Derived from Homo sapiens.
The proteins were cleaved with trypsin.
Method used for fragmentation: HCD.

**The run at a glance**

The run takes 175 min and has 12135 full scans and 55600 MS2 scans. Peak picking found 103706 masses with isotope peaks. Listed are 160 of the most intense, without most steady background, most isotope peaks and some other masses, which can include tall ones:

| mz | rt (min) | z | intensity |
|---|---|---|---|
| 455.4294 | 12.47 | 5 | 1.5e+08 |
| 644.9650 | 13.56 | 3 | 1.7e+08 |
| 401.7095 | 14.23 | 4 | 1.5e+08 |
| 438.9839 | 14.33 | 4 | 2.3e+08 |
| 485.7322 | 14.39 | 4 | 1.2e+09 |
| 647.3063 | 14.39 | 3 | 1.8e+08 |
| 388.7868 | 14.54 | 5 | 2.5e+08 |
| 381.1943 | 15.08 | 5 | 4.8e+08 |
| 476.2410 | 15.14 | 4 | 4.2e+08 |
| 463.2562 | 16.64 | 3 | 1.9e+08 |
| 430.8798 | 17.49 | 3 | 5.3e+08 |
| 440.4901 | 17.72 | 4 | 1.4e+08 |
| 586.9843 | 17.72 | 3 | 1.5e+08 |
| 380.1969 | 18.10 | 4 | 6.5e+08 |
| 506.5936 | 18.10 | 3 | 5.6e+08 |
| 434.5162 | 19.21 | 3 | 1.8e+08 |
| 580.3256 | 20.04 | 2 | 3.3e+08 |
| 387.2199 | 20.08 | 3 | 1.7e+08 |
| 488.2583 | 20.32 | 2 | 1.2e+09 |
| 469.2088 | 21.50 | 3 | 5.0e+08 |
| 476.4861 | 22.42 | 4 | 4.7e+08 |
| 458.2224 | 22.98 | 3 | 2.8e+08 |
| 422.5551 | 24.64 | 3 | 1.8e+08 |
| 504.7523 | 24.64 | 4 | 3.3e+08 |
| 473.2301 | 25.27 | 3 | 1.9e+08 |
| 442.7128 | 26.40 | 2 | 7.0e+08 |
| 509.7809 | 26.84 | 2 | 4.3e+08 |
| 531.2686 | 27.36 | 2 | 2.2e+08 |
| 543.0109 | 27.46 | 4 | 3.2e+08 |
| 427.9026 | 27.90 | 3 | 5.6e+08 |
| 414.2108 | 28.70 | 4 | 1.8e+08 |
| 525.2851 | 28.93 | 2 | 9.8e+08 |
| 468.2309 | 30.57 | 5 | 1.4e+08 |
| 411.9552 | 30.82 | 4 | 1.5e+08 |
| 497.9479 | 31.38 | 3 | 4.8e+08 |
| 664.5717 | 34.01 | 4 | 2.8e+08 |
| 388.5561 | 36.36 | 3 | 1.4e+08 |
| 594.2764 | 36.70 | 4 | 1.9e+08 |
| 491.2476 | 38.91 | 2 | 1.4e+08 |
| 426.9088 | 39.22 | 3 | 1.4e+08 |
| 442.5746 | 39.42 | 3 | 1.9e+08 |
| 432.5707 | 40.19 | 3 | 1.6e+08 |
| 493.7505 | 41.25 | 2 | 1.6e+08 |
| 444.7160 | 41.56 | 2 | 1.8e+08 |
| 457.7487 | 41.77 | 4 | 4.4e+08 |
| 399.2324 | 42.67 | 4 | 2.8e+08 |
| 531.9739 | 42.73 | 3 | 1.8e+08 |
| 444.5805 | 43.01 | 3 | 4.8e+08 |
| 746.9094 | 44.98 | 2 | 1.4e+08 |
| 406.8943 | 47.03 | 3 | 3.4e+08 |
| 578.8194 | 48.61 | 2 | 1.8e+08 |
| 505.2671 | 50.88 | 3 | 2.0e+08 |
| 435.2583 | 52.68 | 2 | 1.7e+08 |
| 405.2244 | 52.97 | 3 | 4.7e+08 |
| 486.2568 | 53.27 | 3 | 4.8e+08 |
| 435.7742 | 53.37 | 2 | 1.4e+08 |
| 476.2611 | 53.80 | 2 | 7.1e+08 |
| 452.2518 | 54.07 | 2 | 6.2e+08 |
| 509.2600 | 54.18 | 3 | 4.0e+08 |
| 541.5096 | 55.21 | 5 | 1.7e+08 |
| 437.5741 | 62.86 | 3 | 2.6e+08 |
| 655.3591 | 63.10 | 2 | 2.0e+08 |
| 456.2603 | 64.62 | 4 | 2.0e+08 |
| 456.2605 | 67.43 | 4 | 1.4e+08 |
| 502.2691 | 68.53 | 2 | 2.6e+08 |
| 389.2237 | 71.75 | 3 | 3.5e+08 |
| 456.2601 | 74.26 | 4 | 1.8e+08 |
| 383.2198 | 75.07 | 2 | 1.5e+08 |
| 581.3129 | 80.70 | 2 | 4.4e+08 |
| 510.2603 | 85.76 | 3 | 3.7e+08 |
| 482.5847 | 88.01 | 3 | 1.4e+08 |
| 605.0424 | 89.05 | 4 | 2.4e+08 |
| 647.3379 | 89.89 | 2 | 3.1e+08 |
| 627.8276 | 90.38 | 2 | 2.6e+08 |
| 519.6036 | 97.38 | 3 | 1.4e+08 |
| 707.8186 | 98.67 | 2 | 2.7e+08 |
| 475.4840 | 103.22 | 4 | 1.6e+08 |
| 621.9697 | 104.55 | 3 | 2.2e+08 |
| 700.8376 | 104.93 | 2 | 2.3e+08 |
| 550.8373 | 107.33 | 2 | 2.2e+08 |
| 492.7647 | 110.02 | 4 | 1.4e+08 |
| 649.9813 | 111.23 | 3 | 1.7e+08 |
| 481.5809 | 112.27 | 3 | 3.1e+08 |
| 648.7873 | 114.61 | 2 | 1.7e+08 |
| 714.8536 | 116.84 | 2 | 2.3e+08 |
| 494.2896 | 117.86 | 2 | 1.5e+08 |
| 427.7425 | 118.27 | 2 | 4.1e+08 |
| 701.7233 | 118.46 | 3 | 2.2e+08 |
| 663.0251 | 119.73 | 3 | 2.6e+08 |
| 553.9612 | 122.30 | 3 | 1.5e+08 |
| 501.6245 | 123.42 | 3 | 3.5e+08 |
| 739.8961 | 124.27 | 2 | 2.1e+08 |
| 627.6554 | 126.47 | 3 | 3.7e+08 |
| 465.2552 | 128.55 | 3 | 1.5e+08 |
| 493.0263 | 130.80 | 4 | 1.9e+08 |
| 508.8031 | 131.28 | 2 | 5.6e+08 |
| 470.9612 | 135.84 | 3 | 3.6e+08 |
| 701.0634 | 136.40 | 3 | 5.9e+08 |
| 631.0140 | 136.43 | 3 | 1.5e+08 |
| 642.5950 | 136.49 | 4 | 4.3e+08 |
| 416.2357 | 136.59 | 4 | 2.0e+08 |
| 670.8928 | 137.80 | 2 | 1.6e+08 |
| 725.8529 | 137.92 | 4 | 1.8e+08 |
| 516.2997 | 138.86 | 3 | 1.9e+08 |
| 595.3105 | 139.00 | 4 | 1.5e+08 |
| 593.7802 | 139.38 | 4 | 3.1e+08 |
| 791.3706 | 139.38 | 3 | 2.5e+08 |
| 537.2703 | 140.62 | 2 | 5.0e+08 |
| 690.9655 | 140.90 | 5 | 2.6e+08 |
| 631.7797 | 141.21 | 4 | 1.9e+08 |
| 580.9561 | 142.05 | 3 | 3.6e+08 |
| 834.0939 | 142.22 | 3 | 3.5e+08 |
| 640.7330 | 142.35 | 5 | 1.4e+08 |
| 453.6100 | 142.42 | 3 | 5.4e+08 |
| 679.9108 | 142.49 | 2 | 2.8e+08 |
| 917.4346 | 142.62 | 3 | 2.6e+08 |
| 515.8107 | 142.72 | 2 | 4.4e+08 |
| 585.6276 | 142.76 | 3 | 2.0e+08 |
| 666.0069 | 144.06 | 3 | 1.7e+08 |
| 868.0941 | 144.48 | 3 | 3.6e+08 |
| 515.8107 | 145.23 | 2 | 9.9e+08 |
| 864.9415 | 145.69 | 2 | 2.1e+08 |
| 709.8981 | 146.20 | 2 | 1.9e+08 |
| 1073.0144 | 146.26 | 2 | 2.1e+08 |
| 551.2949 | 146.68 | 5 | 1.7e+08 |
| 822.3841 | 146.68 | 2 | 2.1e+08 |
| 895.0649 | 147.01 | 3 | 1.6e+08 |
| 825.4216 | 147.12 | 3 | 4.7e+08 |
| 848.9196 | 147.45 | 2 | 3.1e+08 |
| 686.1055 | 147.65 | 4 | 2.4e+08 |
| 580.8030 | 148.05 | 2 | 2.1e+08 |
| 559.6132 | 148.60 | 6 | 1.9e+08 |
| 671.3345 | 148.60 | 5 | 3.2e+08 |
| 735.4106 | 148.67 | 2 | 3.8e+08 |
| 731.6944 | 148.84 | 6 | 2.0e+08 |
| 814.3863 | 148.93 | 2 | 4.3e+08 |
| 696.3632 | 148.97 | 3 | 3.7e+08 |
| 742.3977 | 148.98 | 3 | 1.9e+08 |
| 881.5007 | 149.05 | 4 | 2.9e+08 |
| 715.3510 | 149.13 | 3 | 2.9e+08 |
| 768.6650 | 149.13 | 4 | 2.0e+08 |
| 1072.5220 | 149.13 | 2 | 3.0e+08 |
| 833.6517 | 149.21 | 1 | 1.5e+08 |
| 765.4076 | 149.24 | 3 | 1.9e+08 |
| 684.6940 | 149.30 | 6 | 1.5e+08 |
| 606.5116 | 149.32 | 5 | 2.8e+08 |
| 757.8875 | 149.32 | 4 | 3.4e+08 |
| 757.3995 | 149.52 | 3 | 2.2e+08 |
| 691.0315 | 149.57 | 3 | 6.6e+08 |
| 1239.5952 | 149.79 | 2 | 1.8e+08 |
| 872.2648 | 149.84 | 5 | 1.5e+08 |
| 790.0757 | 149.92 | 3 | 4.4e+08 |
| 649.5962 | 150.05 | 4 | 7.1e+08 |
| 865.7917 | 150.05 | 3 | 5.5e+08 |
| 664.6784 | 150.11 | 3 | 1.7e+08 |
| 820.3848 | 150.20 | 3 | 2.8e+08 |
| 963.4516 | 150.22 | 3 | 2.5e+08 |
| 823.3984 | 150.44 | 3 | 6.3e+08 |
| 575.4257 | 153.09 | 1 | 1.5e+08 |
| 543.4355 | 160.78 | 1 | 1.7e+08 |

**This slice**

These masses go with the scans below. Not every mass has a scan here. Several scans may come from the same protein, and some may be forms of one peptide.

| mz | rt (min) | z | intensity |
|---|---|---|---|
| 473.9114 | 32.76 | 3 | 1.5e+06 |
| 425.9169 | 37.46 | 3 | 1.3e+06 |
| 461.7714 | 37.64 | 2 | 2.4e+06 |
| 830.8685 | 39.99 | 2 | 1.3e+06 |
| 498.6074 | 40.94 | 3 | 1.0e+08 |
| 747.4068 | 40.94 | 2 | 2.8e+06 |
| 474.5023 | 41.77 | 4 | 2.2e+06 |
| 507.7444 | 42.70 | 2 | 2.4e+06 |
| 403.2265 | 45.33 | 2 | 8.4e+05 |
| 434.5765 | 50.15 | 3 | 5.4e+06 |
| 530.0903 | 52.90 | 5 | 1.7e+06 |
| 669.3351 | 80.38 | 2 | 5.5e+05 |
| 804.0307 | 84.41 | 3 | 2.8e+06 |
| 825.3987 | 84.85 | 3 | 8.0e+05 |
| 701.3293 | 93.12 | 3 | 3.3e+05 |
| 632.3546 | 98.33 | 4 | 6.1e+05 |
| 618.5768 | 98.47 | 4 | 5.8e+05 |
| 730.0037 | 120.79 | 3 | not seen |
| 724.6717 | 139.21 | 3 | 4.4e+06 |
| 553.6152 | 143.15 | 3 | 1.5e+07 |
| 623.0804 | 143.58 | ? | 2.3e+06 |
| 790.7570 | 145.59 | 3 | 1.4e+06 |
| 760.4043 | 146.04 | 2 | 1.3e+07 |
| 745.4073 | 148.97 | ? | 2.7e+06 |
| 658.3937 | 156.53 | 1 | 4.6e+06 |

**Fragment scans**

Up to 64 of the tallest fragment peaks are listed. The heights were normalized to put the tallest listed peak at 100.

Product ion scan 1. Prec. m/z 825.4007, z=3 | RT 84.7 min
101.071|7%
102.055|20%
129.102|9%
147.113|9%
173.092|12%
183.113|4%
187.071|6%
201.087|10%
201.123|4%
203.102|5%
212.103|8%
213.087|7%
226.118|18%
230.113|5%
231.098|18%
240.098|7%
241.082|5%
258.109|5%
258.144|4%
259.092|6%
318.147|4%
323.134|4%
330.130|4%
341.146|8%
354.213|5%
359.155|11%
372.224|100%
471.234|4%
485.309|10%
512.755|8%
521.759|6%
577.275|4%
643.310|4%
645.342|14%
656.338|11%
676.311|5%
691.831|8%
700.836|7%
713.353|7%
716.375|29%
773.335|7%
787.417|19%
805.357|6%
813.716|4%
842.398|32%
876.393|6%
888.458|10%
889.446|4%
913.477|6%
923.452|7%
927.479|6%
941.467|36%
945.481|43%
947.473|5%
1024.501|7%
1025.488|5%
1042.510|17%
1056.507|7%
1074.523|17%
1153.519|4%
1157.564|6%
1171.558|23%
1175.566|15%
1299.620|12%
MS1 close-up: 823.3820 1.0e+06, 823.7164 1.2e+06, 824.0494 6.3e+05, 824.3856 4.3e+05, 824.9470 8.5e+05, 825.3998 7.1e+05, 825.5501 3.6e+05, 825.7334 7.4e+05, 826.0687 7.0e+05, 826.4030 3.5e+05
Rank 1: EERQLGEVTEQTEGTAAC(cam)IPQK, probability 0.99
Ion assignments:
y3: 372.224
y9: 945.481
b8: 941.467
b7: 842.398
y6: 716.375
b10: 1171.558
a1: 102.055
y7: 787.417
internal-PQ: 226.118
a2: 231.098
b9: 1042.510
y10: 1074.523
y11: 1175.566
y5: 645.342
internal-TA: 173.092
b11: 1299.620
internal-TEQ: 359.155
b5: 656.338
y4: 485.309
y8: 888.458
y1: 147.113
y1-H2O: 129.102
internal-TEQ-H2O: 341.146
b9-H2O²⁺: 512.755
b12-H2O²⁺: 691.831
internal-QT-H2O: 212.103
internal-EQ-H2O: 240.098
b12²⁺: 700.836
b9-H2O: 1024.501
y10-H2O: 1056.507
Imm-Q: 101.071
b8-H2O: 923.452
b6: 713.353
internal-GE: 187.071
y9-H2O: 927.479
y11-H2O: 1157.564
b9²⁺: 521.759
b2: 259.092
a8: 913.477
internal-EQ: 258.109
internal-QT: 230.113
b2-H2O: 241.082
b9-NH3: 1025.488
y3-H2O: 354.213
internal-VT-H2O: 183.113
internal-VT: 201.123
y12-H2O²⁺: 643.310
b10-H2O²⁺: 577.275
b8²⁺: 471.234
y2-NH3: 258.144

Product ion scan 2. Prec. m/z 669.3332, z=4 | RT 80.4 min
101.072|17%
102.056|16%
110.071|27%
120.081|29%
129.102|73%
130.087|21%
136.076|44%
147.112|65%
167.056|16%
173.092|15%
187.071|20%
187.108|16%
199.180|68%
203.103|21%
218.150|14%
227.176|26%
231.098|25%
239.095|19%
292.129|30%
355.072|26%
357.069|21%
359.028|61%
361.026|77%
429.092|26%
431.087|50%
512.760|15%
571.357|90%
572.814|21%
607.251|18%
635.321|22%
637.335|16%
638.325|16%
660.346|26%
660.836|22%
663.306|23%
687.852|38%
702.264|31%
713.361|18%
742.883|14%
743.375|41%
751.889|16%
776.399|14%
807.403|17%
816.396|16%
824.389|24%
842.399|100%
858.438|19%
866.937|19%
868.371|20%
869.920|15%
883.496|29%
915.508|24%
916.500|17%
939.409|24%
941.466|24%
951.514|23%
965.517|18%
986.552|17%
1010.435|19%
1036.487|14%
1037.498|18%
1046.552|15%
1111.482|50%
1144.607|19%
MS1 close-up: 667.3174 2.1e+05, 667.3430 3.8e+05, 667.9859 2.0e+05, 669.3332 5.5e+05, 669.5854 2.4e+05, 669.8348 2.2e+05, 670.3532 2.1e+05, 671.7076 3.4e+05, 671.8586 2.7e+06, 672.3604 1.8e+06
Rank 1: EERQLGEVTEQTEGTAAC(cam)IPQKAK as its M+1 isotope, probability 0.99
Ion assignments:
b7: 842.399
y5: 571.357
y1-H2O: 129.102
y1: 147.112
y14-NH3²⁺: 743.375
y13²⁺: 687.852
a2: 231.098
b8: 941.466
b7-H2O: 824.389
y8: 915.508
y1-NH3: 130.087
y11²⁺: 572.814
y11: 1144.607
y16²⁺: 866.937
b6: 713.361
y9: 986.552
Imm-Q: 101.072
y15-H2O²⁺: 807.403
a1: 102.056
b5-H2O: 638.325
y15²⁺: 816.396
y12²⁺: 637.335
y14²⁺: 751.889
b9-H2O²⁺: 512.760
y2: 218.150
y14-H2O²⁺: 742.883

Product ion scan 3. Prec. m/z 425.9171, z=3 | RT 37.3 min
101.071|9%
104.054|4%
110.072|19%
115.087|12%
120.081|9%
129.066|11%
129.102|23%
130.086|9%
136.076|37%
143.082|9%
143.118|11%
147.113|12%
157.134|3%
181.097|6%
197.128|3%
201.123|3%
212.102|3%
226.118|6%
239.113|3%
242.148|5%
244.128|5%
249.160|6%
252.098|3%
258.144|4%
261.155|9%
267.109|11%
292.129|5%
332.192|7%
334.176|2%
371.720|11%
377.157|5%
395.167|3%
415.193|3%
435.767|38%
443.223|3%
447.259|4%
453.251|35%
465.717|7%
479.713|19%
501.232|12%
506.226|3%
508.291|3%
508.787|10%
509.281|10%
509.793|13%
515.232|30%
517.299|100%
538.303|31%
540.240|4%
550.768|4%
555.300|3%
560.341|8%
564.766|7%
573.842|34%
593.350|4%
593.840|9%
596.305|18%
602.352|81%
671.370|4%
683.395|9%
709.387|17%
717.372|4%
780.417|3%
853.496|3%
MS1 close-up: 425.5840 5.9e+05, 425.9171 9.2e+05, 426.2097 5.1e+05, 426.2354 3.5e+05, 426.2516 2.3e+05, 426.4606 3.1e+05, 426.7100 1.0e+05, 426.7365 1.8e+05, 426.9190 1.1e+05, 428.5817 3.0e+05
Rank 1: AGLYGLPRRSGK as its M+1 isotope, probability 0.99
Ion assignments:
y9²⁺: 517.299
y11²⁺: 602.352
y8²⁺: 435.767
Imm-Y: 136.076
y10²⁺: 573.842
y1-H2O: 129.102
y1: 147.113
b2: 129.066
y9-NH3²⁺: 508.787
a2: 101.071
y11-NH3²⁺: 593.840
y1-NH3: 130.086
y6-NH3: 683.395
b3: 242.148
y11-H2O²⁺: 593.350
internal-LYGL: 447.259
y8-NH3: 853.496
y9-H2O²⁺: 508.291
internal-GLY: 334.176

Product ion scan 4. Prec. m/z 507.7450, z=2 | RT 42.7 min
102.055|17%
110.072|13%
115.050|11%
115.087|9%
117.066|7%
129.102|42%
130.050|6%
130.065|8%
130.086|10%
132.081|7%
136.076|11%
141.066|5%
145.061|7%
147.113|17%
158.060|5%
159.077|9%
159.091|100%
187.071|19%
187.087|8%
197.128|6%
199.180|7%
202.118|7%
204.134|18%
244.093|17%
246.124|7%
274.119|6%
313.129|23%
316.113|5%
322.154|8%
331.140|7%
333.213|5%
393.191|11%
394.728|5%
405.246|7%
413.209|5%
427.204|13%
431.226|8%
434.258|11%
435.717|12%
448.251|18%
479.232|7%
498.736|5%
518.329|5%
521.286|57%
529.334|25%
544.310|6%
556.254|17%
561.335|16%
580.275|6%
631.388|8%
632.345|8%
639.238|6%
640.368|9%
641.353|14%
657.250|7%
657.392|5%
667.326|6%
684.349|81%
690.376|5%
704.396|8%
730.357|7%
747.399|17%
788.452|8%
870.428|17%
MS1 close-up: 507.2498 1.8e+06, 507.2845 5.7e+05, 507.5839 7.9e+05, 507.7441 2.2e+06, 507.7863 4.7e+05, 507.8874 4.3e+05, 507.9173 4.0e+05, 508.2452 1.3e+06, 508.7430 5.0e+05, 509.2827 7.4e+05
Rank 1: GSWYSMRK, probability 0.99
Ion assignments:
Imm-W: 159.091
y5: 684.349
y4: 521.286
y1-H2O: 129.102
b3-H2O: 313.129
y6: 870.428
y1: 147.113
y6-NH3²⁺: 427.204
y6²⁺: 435.717
Imm-Y: 136.076
y3: 434.258
y1-NH3: 130.086
internal-SW-CO: 246.124
a2: 117.066
y7²⁺: 479.232
b2: 145.061
b3: 331.140
internal-SW: 274.119
y5-NH3: 667.326
precursor-H2O²⁺: 498.736
Another precursor seems to contribute: GGEIQPVSVK/2 at m/z 507.28, with b2 115.050, b3 244.093, y3 333.213, y5 529.334, y6 657.392

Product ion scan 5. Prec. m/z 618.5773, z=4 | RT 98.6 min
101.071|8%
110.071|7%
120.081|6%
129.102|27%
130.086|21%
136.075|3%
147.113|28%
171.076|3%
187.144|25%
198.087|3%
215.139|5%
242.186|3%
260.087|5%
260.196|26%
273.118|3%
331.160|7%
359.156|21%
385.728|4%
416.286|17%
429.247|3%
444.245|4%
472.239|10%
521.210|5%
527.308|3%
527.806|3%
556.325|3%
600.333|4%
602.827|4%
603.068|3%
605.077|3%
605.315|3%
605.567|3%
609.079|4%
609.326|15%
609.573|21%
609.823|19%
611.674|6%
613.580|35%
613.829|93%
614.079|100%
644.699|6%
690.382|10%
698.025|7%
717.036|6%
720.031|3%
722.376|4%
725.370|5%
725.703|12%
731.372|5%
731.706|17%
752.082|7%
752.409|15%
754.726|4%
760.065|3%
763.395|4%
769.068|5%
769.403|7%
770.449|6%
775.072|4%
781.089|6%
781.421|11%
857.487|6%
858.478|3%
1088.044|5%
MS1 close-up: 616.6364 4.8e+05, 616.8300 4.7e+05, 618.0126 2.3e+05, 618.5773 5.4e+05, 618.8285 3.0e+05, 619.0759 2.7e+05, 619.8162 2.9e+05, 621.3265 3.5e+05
Rank 1: TLSDVEDQKELASPVSPELRQK as its M+2 isotope, probability 0.60
Ion assignments:
precursor-NH3⁴⁺ 13C: 614.079
precursor-NH3⁴⁺: 613.829
precursor-H2O⁴⁺: 613.580
y1: 147.113
y1-H2O: 129.102
a2: 187.144
y1-NH3: 130.086
Imm-Q: 101.071
y6: 770.449
y7: 857.487
b2: 215.139
b21³⁺: 775.072
y6²⁺: 385.728
y7²⁺: 429.247
y9²⁺ 13C: 527.806
y9²⁺: 527.308

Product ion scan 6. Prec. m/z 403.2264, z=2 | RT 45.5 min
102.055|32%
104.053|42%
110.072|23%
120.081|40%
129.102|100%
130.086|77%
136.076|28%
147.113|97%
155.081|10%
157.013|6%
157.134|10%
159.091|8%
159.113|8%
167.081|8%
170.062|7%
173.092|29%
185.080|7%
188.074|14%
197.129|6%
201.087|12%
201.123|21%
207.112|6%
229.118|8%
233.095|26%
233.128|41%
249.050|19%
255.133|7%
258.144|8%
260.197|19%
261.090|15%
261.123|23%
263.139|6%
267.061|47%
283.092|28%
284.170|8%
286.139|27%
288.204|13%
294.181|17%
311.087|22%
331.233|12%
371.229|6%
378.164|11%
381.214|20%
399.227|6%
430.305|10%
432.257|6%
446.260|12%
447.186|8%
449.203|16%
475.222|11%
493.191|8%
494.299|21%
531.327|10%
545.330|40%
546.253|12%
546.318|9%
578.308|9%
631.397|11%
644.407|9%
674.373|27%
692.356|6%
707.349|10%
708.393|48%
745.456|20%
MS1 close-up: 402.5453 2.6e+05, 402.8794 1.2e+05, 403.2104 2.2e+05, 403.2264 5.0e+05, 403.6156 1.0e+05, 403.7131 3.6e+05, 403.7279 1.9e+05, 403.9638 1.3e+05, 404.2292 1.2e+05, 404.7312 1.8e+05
Rank 1: PYVDAIK, probability 0.95
Ion assignments:
y1-H2O: 129.102
y1: 147.113
y1-NH3: 130.086
y6: 708.393
a2: 233.128
y5: 545.330
Imm-Y: 136.076
internal-VDA: 286.139
b2: 261.123
y2: 260.197
internal-YVDA: 449.203
y4: 446.260
y3: 331.233
b5: 546.253
b4: 475.222
internal-YVD: 378.164

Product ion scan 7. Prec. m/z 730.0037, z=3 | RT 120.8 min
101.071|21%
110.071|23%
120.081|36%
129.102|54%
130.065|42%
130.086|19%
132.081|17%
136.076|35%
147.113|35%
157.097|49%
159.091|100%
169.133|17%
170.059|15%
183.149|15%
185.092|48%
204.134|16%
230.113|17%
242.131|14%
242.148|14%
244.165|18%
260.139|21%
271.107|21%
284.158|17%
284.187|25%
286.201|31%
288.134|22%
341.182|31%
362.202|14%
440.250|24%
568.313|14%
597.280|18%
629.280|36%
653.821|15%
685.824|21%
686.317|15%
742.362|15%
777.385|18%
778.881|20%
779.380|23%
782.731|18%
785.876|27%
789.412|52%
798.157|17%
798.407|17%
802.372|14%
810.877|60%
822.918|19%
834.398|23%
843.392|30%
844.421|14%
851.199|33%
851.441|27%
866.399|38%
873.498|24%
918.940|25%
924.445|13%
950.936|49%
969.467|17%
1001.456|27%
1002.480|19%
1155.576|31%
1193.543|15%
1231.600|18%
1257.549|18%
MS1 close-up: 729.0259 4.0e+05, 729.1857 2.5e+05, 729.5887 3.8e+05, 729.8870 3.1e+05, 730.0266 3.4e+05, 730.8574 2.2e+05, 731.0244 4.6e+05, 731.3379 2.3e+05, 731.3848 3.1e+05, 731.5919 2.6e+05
Rank 1: WTSQDSLLGM(ox)EFSGRDASGK, probability 0.99
Ion assignments:
Imm-W: 159.091
y1-H2O: 129.102
y18²⁺: 950.936
y12²⁺: 629.280
Imm-F: 120.081
y1: 147.113
y16²⁺: 843.392
y15²⁺: 785.876
y19²⁺: 1001.456
y18-CH4SO²⁺: 918.940
b2: 288.134
y13²⁺: 685.824
a2: 260.139
Imm-Q: 101.071
y1-NH3: 130.086
y12-CH4SO²⁺: 597.280
y8: 777.385
y12: 1257.549
y19-CH4SO²⁺: 969.467
y5-H2O²⁺: 230.113
y2: 204.134
y12-CH4SO: 1193.543
y13-CH4SO²⁺: 653.821
y14²⁺: 742.362
y4: 362.202
y9: 924.445

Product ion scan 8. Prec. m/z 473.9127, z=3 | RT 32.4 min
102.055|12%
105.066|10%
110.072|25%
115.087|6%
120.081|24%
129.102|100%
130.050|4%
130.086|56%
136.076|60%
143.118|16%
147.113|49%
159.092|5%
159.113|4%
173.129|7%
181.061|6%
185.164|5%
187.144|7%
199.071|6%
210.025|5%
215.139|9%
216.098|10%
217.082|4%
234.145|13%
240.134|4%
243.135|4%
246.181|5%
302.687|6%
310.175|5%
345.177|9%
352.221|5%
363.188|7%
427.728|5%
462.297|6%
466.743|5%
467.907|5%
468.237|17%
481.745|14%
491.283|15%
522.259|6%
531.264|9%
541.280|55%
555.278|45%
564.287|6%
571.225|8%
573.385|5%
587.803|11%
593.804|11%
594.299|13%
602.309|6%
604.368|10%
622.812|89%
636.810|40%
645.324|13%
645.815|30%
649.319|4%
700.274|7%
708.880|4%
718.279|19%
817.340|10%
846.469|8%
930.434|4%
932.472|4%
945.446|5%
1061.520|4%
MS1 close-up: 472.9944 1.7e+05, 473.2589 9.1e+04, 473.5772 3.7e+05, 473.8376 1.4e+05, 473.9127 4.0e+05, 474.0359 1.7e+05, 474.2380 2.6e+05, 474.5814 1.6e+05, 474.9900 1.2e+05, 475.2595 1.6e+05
Rank 1: SQFRTREGFYK as its M+1 isotope, probability 0.70
Ion assignments:
y1-H2O: 129.102
Imm-Y: 136.076
y1-NH3: 130.086
y1: 147.113
b9²⁺: 555.278
b10²⁺: 636.810
Imm-F: 120.081
b8²⁺: 481.745
Imm-E: 102.055
y9-NH3²⁺: 593.804
b2: 216.098
b2-NH3: 199.071
b8-NH3: 945.446
y2: 310.175

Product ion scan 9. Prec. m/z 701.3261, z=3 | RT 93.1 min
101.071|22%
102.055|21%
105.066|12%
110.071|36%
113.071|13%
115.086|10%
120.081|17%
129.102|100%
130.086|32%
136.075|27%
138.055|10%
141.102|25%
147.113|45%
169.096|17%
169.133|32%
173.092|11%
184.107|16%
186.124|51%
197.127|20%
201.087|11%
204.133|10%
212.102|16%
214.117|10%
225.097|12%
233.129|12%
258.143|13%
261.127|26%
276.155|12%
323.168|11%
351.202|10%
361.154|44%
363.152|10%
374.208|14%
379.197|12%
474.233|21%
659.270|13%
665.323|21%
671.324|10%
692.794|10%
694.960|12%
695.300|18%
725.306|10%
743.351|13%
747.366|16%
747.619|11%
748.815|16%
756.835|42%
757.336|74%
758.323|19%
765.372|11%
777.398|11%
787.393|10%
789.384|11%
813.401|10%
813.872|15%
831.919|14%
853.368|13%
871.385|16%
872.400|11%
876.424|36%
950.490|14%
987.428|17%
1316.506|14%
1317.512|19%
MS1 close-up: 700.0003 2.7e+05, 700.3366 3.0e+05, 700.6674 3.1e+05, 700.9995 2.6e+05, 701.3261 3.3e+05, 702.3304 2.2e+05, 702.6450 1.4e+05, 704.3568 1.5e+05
Rank 1: no peptide assigned

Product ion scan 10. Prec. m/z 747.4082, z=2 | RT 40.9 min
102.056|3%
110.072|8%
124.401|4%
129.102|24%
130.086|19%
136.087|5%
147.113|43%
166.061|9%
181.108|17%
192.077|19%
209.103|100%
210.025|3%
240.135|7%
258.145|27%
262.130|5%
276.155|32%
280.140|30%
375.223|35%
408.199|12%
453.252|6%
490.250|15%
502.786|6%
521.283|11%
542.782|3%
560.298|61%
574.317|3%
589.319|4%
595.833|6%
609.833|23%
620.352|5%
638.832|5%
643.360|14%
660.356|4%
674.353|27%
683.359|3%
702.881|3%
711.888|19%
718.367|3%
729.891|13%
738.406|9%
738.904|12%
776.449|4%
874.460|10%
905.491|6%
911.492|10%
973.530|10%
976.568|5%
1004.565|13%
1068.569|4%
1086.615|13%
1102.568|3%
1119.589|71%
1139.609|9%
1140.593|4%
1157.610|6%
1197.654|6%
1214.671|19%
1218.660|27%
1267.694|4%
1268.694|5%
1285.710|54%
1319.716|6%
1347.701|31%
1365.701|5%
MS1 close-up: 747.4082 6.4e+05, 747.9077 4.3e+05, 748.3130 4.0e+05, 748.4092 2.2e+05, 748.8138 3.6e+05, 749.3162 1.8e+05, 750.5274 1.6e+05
Rank 1: AHAQLVREVDVEK, probability 0.99
Ion assignments:
b2: 209.103
b10: 1119.589
b10²⁺: 560.298
y11: 1285.710
y1: 147.113
y3: 375.223
y2: 276.155
b12: 1347.701
b3: 280.140
b11: 1218.660
b12²⁺: 674.353
y2-H2O: 258.145
y1-H2O: 129.102
b11²⁺: 609.833
y12²⁺: 711.888
y1-NH3: 130.086
y10: 1214.671
a2: 181.108
y4: 490.250
y11²⁺: 643.360
y9: 1086.615
b9: 1004.565
b4: 408.199
precursor-H2O²⁺ 13C: 738.904
b5: 521.283
y8: 973.530
y7: 874.460
precursor-H2O²⁺: 738.406
Imm-H: 110.072
y10-NH3: 1197.654
b8: 905.491
b8²⁺: 453.252
b9²⁺: 502.786
b3-H2O: 262.130
y11-NH3: 1268.694
a9: 976.568
b6: 620.352
y5: 589.319
y11-H2O: 1267.694
b7: 776.449
Imm-E: 102.056
y6: 718.367
y12-H2O²⁺: 702.881
b10-NH3: 1102.568

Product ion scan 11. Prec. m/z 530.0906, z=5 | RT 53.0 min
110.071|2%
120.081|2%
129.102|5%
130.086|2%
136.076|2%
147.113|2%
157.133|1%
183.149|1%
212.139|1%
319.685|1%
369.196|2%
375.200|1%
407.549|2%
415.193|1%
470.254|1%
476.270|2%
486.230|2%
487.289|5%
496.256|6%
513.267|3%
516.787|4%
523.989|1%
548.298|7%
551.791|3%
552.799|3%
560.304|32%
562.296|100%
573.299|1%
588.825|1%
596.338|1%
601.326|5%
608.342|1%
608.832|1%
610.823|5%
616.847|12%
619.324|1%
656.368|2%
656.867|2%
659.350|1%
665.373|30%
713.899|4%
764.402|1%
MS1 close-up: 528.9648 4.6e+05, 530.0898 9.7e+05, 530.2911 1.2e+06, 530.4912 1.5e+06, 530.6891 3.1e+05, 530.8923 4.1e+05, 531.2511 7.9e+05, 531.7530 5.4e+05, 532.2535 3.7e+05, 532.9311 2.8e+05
Rank 1: REEAPSLRP(ox)APPPISGGGYRARPAK, probability 0.30
Ion assignments:
b10²⁺: 562.296
y11²⁺: 560.304
y13²⁺: 665.373
y12²⁺: 616.847
b11²⁺: 610.823
y1-H2O: 129.102
y10²⁺: 516.787
y14²⁺: 713.899
y11-NH3²⁺: 551.791
y1: 147.113
y13-H2O²⁺ 13C: 656.867
b11³⁺: 407.549
Imm-Y: 136.076
y13-H2O²⁺: 656.368
y14³⁺: 476.270
b4: 486.230
y1-NH3: 130.086
b8²⁺: 470.254
b12²⁺: 659.350
b3: 415.193
b10³⁺: 375.200

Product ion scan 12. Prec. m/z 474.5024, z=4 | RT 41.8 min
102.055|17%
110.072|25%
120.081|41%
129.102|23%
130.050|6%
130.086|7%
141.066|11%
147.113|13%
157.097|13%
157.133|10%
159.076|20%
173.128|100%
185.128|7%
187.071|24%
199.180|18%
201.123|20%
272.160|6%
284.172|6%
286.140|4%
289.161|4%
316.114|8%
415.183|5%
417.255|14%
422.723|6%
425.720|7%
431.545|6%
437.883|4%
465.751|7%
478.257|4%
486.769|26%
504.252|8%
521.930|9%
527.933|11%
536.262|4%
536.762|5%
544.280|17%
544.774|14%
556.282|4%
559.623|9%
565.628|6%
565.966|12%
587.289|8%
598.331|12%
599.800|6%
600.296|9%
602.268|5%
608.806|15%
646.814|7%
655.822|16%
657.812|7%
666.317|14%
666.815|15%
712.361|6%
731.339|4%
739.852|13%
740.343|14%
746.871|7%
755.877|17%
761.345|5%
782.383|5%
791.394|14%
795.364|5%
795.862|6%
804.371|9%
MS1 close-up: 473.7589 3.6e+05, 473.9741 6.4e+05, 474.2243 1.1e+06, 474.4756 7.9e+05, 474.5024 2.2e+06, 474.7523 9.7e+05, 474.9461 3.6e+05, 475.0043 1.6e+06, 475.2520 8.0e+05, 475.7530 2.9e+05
Rank 1: SLLASLHTSRSAYHSHK, probability 0.99
Ion assignments:
a2: 173.128
Imm-H: 110.072
y1-H2O: 129.102
b2: 201.123
y13²⁺: 755.877
y11²⁺: 655.822
y14²⁺: 791.394
y1: 147.113
y14³⁺: 527.933
y13³⁺: 504.252
y10²⁺: 587.289
y13-H2O²⁺: 746.871
y11-H2O²⁺: 646.814
y1-NH3: 130.086
internal-LAS: 272.160
y12²⁺: 712.361
y15³⁺: 565.628
y2: 284.172
y9²⁺: 536.762
y14-H2O²⁺: 782.383

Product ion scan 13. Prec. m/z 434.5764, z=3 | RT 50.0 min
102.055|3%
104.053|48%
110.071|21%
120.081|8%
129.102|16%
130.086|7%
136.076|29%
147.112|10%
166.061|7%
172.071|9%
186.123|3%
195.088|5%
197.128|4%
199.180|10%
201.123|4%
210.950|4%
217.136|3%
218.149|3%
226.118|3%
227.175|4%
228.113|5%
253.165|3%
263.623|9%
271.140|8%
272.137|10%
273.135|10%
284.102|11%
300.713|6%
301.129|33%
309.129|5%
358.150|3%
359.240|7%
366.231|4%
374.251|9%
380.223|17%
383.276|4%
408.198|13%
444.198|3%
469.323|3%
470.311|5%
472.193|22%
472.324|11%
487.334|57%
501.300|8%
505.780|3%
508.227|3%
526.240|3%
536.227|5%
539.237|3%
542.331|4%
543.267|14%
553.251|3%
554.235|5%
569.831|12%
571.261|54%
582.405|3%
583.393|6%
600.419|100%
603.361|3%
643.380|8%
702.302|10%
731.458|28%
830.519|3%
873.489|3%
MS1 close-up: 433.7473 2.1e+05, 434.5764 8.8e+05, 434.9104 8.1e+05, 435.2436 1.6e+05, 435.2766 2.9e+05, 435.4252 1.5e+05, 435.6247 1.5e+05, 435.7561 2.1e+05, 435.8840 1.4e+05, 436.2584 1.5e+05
Rank 1: YHGNVMLLRAK, probability 0.99
Ion assignments:
y5: 600.419
y4: 487.334
b5: 571.261
Imm-M: 104.053
b2: 301.129
Imm-Y: 136.076
y6: 731.458
b4: 472.193
Imm-H: 110.071
y10³⁺: 380.223
y1-H2O: 129.102
a5: 543.267
b7²⁺: 408.198
y10²⁺: 569.831
b6: 702.302
internal-LL-CO: 199.180
y1: 147.112
a2: 273.135
internal-GN: 172.071
y3: 374.251
internal-GNV: 271.140
y9²⁺: 501.300
y1-NH3: 130.086
y5-NH3: 583.393
y5²⁺: 300.713
internal-HG: 195.088
b5-NH3: 554.235
internal-HGN: 309.129
y4-NH3: 470.311
internal-LLR: 383.276
internal-LL: 227.175
y6²⁺: 366.231
y2-NH3: 201.123
y2: 218.149
a4: 444.198
b5-H2O: 553.251
b3: 358.150
y4-H2O: 469.323
y7: 830.519

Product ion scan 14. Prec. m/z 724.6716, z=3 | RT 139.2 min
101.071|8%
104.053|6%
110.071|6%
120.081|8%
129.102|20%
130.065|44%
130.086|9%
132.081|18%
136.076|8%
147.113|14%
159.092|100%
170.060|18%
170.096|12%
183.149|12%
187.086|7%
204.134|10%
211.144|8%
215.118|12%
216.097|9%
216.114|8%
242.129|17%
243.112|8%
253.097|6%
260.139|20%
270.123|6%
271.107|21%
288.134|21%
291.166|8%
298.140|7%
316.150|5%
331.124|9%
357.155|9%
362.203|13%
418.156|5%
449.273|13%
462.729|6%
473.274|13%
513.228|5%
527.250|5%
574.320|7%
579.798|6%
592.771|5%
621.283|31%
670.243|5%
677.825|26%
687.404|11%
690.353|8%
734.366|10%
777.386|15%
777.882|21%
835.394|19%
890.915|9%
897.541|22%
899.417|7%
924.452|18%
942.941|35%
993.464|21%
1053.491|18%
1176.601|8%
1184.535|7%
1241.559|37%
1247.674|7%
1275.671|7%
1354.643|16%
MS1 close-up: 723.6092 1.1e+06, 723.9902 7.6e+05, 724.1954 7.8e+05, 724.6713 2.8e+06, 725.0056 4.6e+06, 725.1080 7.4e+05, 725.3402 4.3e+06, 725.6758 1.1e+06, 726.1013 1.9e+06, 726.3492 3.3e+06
Against scan 7, this peptide measures about 16.00 Da lighter. Shared peaks include that scan's b2, y1, y2, y4, y8 and y9. Moved by the same mass, divided by the ion's charge: scan 7's y12 to 1241.559, y12²⁺ to 621.283, y13²⁺ to 677.825, y14²⁺ to 734.366, y15²⁺ to 777.882.
Rank 1: WTSQDSLLGMEFSGRDASGK, probability 0.99
Ion assignments:
Imm-W: 159.092
y12: 1241.559
y18²⁺: 942.941
y12²⁺: 621.283
y13²⁺: 677.825
y15²⁺: 777.882
b2: 288.134
y19²⁺: 993.464
y1-H2O: 129.102
a2: 260.139
y16²⁺: 835.394
y10: 1053.491
y9: 924.452
y13: 1354.643
y8: 777.386
y1: 147.113
y4: 362.203
y14²⁺: 734.366
y2: 204.134
y1-NH3: 130.086
internal-SQD: 331.124
internal-SQ: 216.097
y17-NH3²⁺: 890.915
b3-H2O: 357.155
y3: 291.166
Imm-F: 120.081
y7: 690.353
Imm-Q: 101.071
y11: 1184.535
internal-DSL-H2O: 298.140
y17²⁺: 899.417
Imm-M: 104.053
y9²⁺: 462.729
b2-H2O: 270.123
internal-SQDS: 418.156
y10²⁺: 527.250
internal-DSL: 316.150
y11²⁺: 592.771

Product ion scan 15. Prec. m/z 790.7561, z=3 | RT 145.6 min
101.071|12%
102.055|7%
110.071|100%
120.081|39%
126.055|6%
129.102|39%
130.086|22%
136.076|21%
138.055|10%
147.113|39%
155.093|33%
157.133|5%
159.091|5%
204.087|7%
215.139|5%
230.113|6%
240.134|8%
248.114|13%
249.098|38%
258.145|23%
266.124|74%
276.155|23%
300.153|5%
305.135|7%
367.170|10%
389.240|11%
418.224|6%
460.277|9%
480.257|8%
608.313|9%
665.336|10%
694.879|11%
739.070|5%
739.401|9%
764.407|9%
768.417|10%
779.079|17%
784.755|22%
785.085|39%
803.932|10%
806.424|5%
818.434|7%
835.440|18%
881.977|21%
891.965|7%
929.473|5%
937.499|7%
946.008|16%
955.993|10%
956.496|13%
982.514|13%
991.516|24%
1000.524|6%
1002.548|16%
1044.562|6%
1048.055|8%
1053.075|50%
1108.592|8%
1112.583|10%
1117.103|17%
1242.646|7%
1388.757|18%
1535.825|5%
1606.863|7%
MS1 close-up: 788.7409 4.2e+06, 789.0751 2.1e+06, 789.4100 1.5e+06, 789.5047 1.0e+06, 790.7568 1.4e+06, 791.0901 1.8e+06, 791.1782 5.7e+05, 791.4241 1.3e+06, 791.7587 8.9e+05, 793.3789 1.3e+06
Rank 1: HQTLQGVAFPISREAFQALEK, probability 0.99
Ion assignments:
Imm-H: 110.071
b2: 266.124
y19²⁺: 1053.075
y1-H2O: 129.102
Imm-F: 120.081
precursor-NH3³⁺: 785.085
y1: 147.113
b2-NH3: 249.098
b18²⁺: 991.516
y2: 276.155
y2-H2O: 258.145
y1-NH3: 130.086
precursor-H2O³⁺: 784.755
y16²⁺: 881.977
y12: 1388.757
b8: 835.440
y20²⁺: 1117.103
y18²⁺: 1002.548
y17²⁺: 946.008
b17²⁺ 13C: 956.496
b2-H2O: 248.114
b9: 982.514
Imm-Q: 101.071
y3: 389.240
y12²⁺: 694.879
y14²⁺: 803.932
b6: 665.336
b3: 367.170
b20²⁺: 1112.583
b17²⁺: 955.993
y13²⁺: 768.417
y4: 460.277
b5: 608.313
b7: 764.407
y20-NH3²⁺: 1108.592
b4: 480.257
b19²⁺: 1048.055
y17-NH3²⁺: 937.499
Imm-E: 102.055
b15²⁺: 818.434
y14: 1606.863
b16²⁺: 891.965
y19-NH3²⁺: 1044.562
b8²⁺: 418.224
internal-QT: 230.113
y13: 1535.825
internal-TL: 215.139

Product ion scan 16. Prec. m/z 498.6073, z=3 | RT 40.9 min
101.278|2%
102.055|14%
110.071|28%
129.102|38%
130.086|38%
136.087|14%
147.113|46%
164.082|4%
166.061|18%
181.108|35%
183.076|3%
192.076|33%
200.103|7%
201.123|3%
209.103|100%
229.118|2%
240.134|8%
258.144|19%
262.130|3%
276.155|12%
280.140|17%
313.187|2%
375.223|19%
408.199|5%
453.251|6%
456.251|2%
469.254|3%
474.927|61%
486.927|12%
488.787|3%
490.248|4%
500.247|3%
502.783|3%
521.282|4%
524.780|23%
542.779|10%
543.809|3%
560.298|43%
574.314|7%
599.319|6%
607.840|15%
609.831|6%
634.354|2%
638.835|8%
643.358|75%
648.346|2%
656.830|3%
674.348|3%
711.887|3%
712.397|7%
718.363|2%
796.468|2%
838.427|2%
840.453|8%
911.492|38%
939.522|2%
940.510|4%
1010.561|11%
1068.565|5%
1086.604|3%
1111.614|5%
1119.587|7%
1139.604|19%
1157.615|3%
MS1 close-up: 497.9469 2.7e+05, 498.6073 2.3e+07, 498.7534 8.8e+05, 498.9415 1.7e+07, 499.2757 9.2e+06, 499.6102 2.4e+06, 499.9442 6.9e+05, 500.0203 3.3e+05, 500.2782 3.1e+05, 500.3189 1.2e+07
Same neutral mass as scan 10, at another charge and at about the same time. The peaks in common include scan 10's y1, y2, y3, y4, y6, y9, y11²⁺ and y12²⁺.
Rank 1: AHAQLVREVDVEK, probability 0.99
Ion assignments:
b2: 209.103
y11²⁺: 643.358
y12³⁺: 474.927
y1: 147.113
b10²⁺: 560.298
y1-H2O: 129.102
y1-NH3: 130.086
a2: 181.108
Imm-H: 110.071
y2-H2O: 258.144
y3: 375.223
b3: 280.140
y10²⁺: 607.840
Imm-E: 102.055
y2: 276.155
b10: 1119.587
internal-AQ: 200.103
b11²⁺: 609.831
b8²⁺: 453.251
b4: 408.199
y4: 490.248
b5: 521.282
b3-H2O: 262.130
y12²⁺: 711.887
y9: 1086.604
b9²⁺: 502.783
y9²⁺: 543.809
internal-REVD: 500.247
b12²⁺: 674.348
internal-EV-CO: 201.123
internal-AQL: 313.187
y11-H2O²⁺: 634.354
internal-EV: 229.118
y6: 718.363

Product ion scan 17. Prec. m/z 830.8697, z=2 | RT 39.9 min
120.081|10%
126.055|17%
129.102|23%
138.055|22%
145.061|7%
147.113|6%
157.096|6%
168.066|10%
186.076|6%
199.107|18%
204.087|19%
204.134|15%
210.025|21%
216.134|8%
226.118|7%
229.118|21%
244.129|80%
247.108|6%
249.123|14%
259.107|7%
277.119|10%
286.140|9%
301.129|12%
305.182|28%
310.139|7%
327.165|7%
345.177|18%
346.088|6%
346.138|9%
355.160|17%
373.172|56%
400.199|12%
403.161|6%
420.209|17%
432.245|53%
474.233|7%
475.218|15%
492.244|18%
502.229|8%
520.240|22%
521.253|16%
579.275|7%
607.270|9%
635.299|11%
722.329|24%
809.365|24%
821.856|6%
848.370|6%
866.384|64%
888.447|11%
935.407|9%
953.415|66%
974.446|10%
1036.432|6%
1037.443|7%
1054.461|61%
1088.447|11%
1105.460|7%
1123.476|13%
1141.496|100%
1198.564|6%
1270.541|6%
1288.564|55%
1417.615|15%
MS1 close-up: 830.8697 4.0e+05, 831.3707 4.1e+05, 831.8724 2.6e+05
Rank 1: TQTVYDSDSQSGSSAK, probability 0.30
Ion assignments:
y10: 953.415
y9: 866.384
y3: 305.182
y1-H2O: 129.102
y10-H2O: 935.407
y1: 147.113
precursor-H2O²⁺: 821.856
y9-H2O: 848.370

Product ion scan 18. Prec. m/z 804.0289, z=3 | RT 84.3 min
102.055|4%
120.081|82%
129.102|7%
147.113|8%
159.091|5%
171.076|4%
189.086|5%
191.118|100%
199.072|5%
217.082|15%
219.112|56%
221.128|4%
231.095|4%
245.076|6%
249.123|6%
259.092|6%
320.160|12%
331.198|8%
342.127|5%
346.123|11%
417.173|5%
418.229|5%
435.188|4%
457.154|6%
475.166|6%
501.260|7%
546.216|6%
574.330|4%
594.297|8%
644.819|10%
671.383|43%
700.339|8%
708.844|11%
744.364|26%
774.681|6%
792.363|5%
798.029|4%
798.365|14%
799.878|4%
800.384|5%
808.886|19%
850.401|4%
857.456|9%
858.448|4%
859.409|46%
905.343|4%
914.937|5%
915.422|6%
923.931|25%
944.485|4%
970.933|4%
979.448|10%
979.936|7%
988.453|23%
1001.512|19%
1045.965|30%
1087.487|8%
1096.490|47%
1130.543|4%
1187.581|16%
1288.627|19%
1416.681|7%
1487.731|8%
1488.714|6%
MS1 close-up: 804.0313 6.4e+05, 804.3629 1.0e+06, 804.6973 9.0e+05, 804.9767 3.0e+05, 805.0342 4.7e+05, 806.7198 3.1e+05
Rank 1: AFTDEETEAQTGEGSWPRSPSK, probability 0.99
Ion assignments:
a2: 191.118
Imm-F: 120.081
b2: 219.112
y20²⁺: 1096.490
y16²⁺: 859.409
y6: 671.383
y19²⁺: 1045.965
y14²⁺: 744.364
y17²⁺: 923.931
y18²⁺: 988.453
y15²⁺: 808.886
y9: 1001.512
y12: 1288.627
y11: 1187.581
internal-TD: 217.082
b3: 320.160
internal-TDE: 346.123
y13²⁺: 708.844
y12²⁺: 644.819
y18-H2O²⁺: 979.448
y7: 857.456
y3: 331.198
y13-NH3²⁺: 700.339
y11²⁺: 594.297
y1: 147.113
y14: 1487.731
y20-H2O²⁺: 1087.487
y9²⁺: 501.260
y1-H2O: 129.102
y13: 1416.681
y18-NH3²⁺: 979.936
y17-NH3²⁺: 915.422
internal-DE: 245.076
internal-TDEE: 475.166
b5-H2O: 546.216
internal-FT: 249.123
internal-EE: 259.092
b4-H2O: 417.173
internal-TD-CO: 189.086
Imm-W: 159.091
y15-H2O²⁺ 13C: 800.384
y4: 418.229
internal-TD-H2O: 199.072
b4: 435.188
precursor-H2O³⁺: 798.029
y15-H2O²⁺: 799.878
y8: 944.485
y16-H2O²⁺: 850.401
b8-H2O: 905.343
Imm-E: 102.055
y5: 574.330
internal-FT-CO: 221.128

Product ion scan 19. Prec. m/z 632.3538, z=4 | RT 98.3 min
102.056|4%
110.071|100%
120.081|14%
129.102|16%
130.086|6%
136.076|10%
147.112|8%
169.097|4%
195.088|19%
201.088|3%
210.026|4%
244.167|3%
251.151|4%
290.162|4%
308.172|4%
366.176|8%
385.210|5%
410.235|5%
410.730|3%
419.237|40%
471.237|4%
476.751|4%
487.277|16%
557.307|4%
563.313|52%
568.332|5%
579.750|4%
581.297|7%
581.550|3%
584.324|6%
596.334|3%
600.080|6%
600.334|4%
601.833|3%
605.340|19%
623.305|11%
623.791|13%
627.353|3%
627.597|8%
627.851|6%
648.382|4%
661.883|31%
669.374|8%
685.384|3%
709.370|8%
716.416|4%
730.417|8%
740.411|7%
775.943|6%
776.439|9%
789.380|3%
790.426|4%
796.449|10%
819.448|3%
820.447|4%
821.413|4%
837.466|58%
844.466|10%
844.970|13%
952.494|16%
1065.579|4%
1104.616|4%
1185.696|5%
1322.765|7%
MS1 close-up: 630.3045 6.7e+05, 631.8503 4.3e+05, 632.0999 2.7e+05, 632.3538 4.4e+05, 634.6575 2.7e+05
Rank 1: HGLYLPTRVTAIHIDPATHRQK as its M+2 isotope, probability 0.99
Ion assignments:
Imm-H: 110.071
y7: 837.466
b15³⁺: 563.313
y7²⁺: 419.237
b12²⁺: 661.883
b2: 195.088
b11²⁺: 605.340
b13³⁺: 487.277
y8: 952.494
y1-H2O: 129.102
b15²⁺ 13C: 844.970
b15²⁺: 844.466
Imm-Y: 136.076
y21³⁺: 796.449
internal-HID: 366.176
b13²⁺: 730.417
precursor-NH3⁴⁺: 627.597
y5: 669.374
y1: 147.112
b12: 1322.765
y6: 740.411
precursor-NH3⁴⁺ 13C: 627.851
y1-NH3: 130.086
b5: 584.324
y4: 568.332
y7-H2O²⁺: 410.235
internal-IH: 251.151
y7-NH3: 820.447
b3: 308.172
b3-H2O: 290.162
y8²⁺: 476.751
b4: 471.237
internal-PA: 169.097
y9: 1065.579
y18³⁺: 685.384
y7-NH3²⁺: 410.730
y7-H2O: 819.448
precursor-H2O⁴⁺: 627.353
b11-H2O²⁺: 596.334

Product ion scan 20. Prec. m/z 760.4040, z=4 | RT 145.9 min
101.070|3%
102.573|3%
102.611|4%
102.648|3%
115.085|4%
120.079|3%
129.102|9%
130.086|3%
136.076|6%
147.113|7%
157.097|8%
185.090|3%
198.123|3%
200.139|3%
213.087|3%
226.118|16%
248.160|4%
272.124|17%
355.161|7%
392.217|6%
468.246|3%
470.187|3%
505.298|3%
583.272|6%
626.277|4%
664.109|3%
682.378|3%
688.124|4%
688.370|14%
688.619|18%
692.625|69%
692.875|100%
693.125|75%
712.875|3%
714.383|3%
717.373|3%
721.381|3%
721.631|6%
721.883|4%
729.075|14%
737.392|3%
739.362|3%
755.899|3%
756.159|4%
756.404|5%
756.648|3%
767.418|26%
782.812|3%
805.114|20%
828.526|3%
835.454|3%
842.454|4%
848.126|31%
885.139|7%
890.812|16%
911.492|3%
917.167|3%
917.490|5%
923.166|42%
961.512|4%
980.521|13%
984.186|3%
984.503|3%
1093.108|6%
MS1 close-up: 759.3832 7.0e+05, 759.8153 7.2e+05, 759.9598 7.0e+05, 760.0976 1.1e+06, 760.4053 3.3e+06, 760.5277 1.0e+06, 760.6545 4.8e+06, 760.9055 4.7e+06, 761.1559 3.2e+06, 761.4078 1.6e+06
Rank 1: VGDPQELN(deam)GITRALC(cam)ATRQEPLLIGSTK, probability 0.85
Ion assignments:
y25⁴⁺ 13C: 692.875
y25⁴⁺ 13C2: 693.125
y25⁴⁺: 692.625
y25³⁺: 923.166
y23³⁺: 848.126
y21³⁺: 767.418
y22³⁺: 805.114
b3: 272.124
y24³⁺: 890.812
y20³⁺: 729.075
y27³⁺: 980.521
a2: 129.102
b2: 157.097
internal-PQE: 355.161
y1: 147.113
y20²⁺: 1093.108
y4: 392.217
y26⁴⁺ 13C: 721.631
internal-PQELN(deam): 583.272
y26⁴⁺ 13C2: 721.883
y26³⁺: 961.512
y2: 248.160
b6: 626.277
Imm-Q: 101.070
y26⁴⁺: 721.381
y1-NH3: 130.086
precursor-H2O⁴⁺: 755.899
internal-PQEL: 468.246
internal-DPQE: 470.187
y8: 828.526
y15-NH3²⁺: 835.454
b7: 739.362
y5: 505.298

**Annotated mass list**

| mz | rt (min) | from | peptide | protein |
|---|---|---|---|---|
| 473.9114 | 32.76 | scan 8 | SQFRTREGFYK as its M+1 isotope (uncertain) | DMWD, if the peptide is right |
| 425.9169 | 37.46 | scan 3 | AGLYGLPRRSGK as its M+1 isotope | FASN |
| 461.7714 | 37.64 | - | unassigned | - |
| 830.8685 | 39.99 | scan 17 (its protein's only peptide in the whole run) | TQTVYDSDSQSGSSAK (only a guess) | CFAP54, if the peptide is right (rests on one peptide) |
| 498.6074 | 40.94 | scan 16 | AHAQLVREVDVEK | GNAQ |
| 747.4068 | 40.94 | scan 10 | AHAQLVREVDVEK | GNAQ |
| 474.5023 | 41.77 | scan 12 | SLLASLHTSRSAYHSHK | UBR4 |
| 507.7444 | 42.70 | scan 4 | GSWYSMRK | FGB |
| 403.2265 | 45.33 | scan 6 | PYVDAIK | GNAQ |
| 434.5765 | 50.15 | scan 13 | YHGNVMLLRAK | FASN |
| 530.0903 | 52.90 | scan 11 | REEAPSLRP(ox)APPPISGGGYRARPAK (only a guess) | FGB, if the peptide is right |
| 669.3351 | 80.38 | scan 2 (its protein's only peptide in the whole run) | EERQLGEVTEQTEGTAAC(cam)IPQKAK as its M+1 isotope | NBR1 (rests on one peptide) |
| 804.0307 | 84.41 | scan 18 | AFTDEETEAQTGEGSWPRSPSK | DMWD |
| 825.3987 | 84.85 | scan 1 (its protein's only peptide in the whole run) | EERQLGEVTEQTEGTAAC(cam)IPQK | NBR1 (rests on one peptide) |
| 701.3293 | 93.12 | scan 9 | unassigned | - |
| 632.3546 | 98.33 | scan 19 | HGLYLPTRVTAIHIDPATHRQK as its M+2 isotope | FASN |
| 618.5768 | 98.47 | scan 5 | TLSDVEDQKELASPVSPELRQK as its M+2 isotope (uncertain) | UBR4, if the peptide is right |
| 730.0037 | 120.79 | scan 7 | WTSQDSLLGM(ox)EFSGRDASGK | FASN |
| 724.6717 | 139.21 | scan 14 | WTSQDSLLGMEFSGRDASGK | FASN |
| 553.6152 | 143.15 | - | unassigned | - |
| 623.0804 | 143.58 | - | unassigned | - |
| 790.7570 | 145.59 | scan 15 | HQTLQGVAFPISREAFQALEK | TWF1 |
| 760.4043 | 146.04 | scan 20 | VGDPQELN(deam)GITRALC(cam)ATRQEPLLIGSTK | FASN |
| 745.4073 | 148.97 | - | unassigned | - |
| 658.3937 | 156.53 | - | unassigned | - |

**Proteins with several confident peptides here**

- Scans 1 and 2: 2 peptides of Next to BRCA1 gene 1 protein (NBR1, Q14596). These scans cover residues 516-539 of its 966 residues.
- Scans 3, 7, 13, 14, 19 and 20: 5 peptides of Fatty acid synthase (FASN, P49327). These scans cover residues 42-53, 299-326, 1044-1065, 1592-1611 and 2439-2449 of its 2511 residues.
- Scans 6, 10 and 16: 2 peptides of Guanine nucleotide-binding protein G(q) subunit alpha (GNAQ, P50148). These scans cover residues 108-120 and 127-133 of its 359 residues.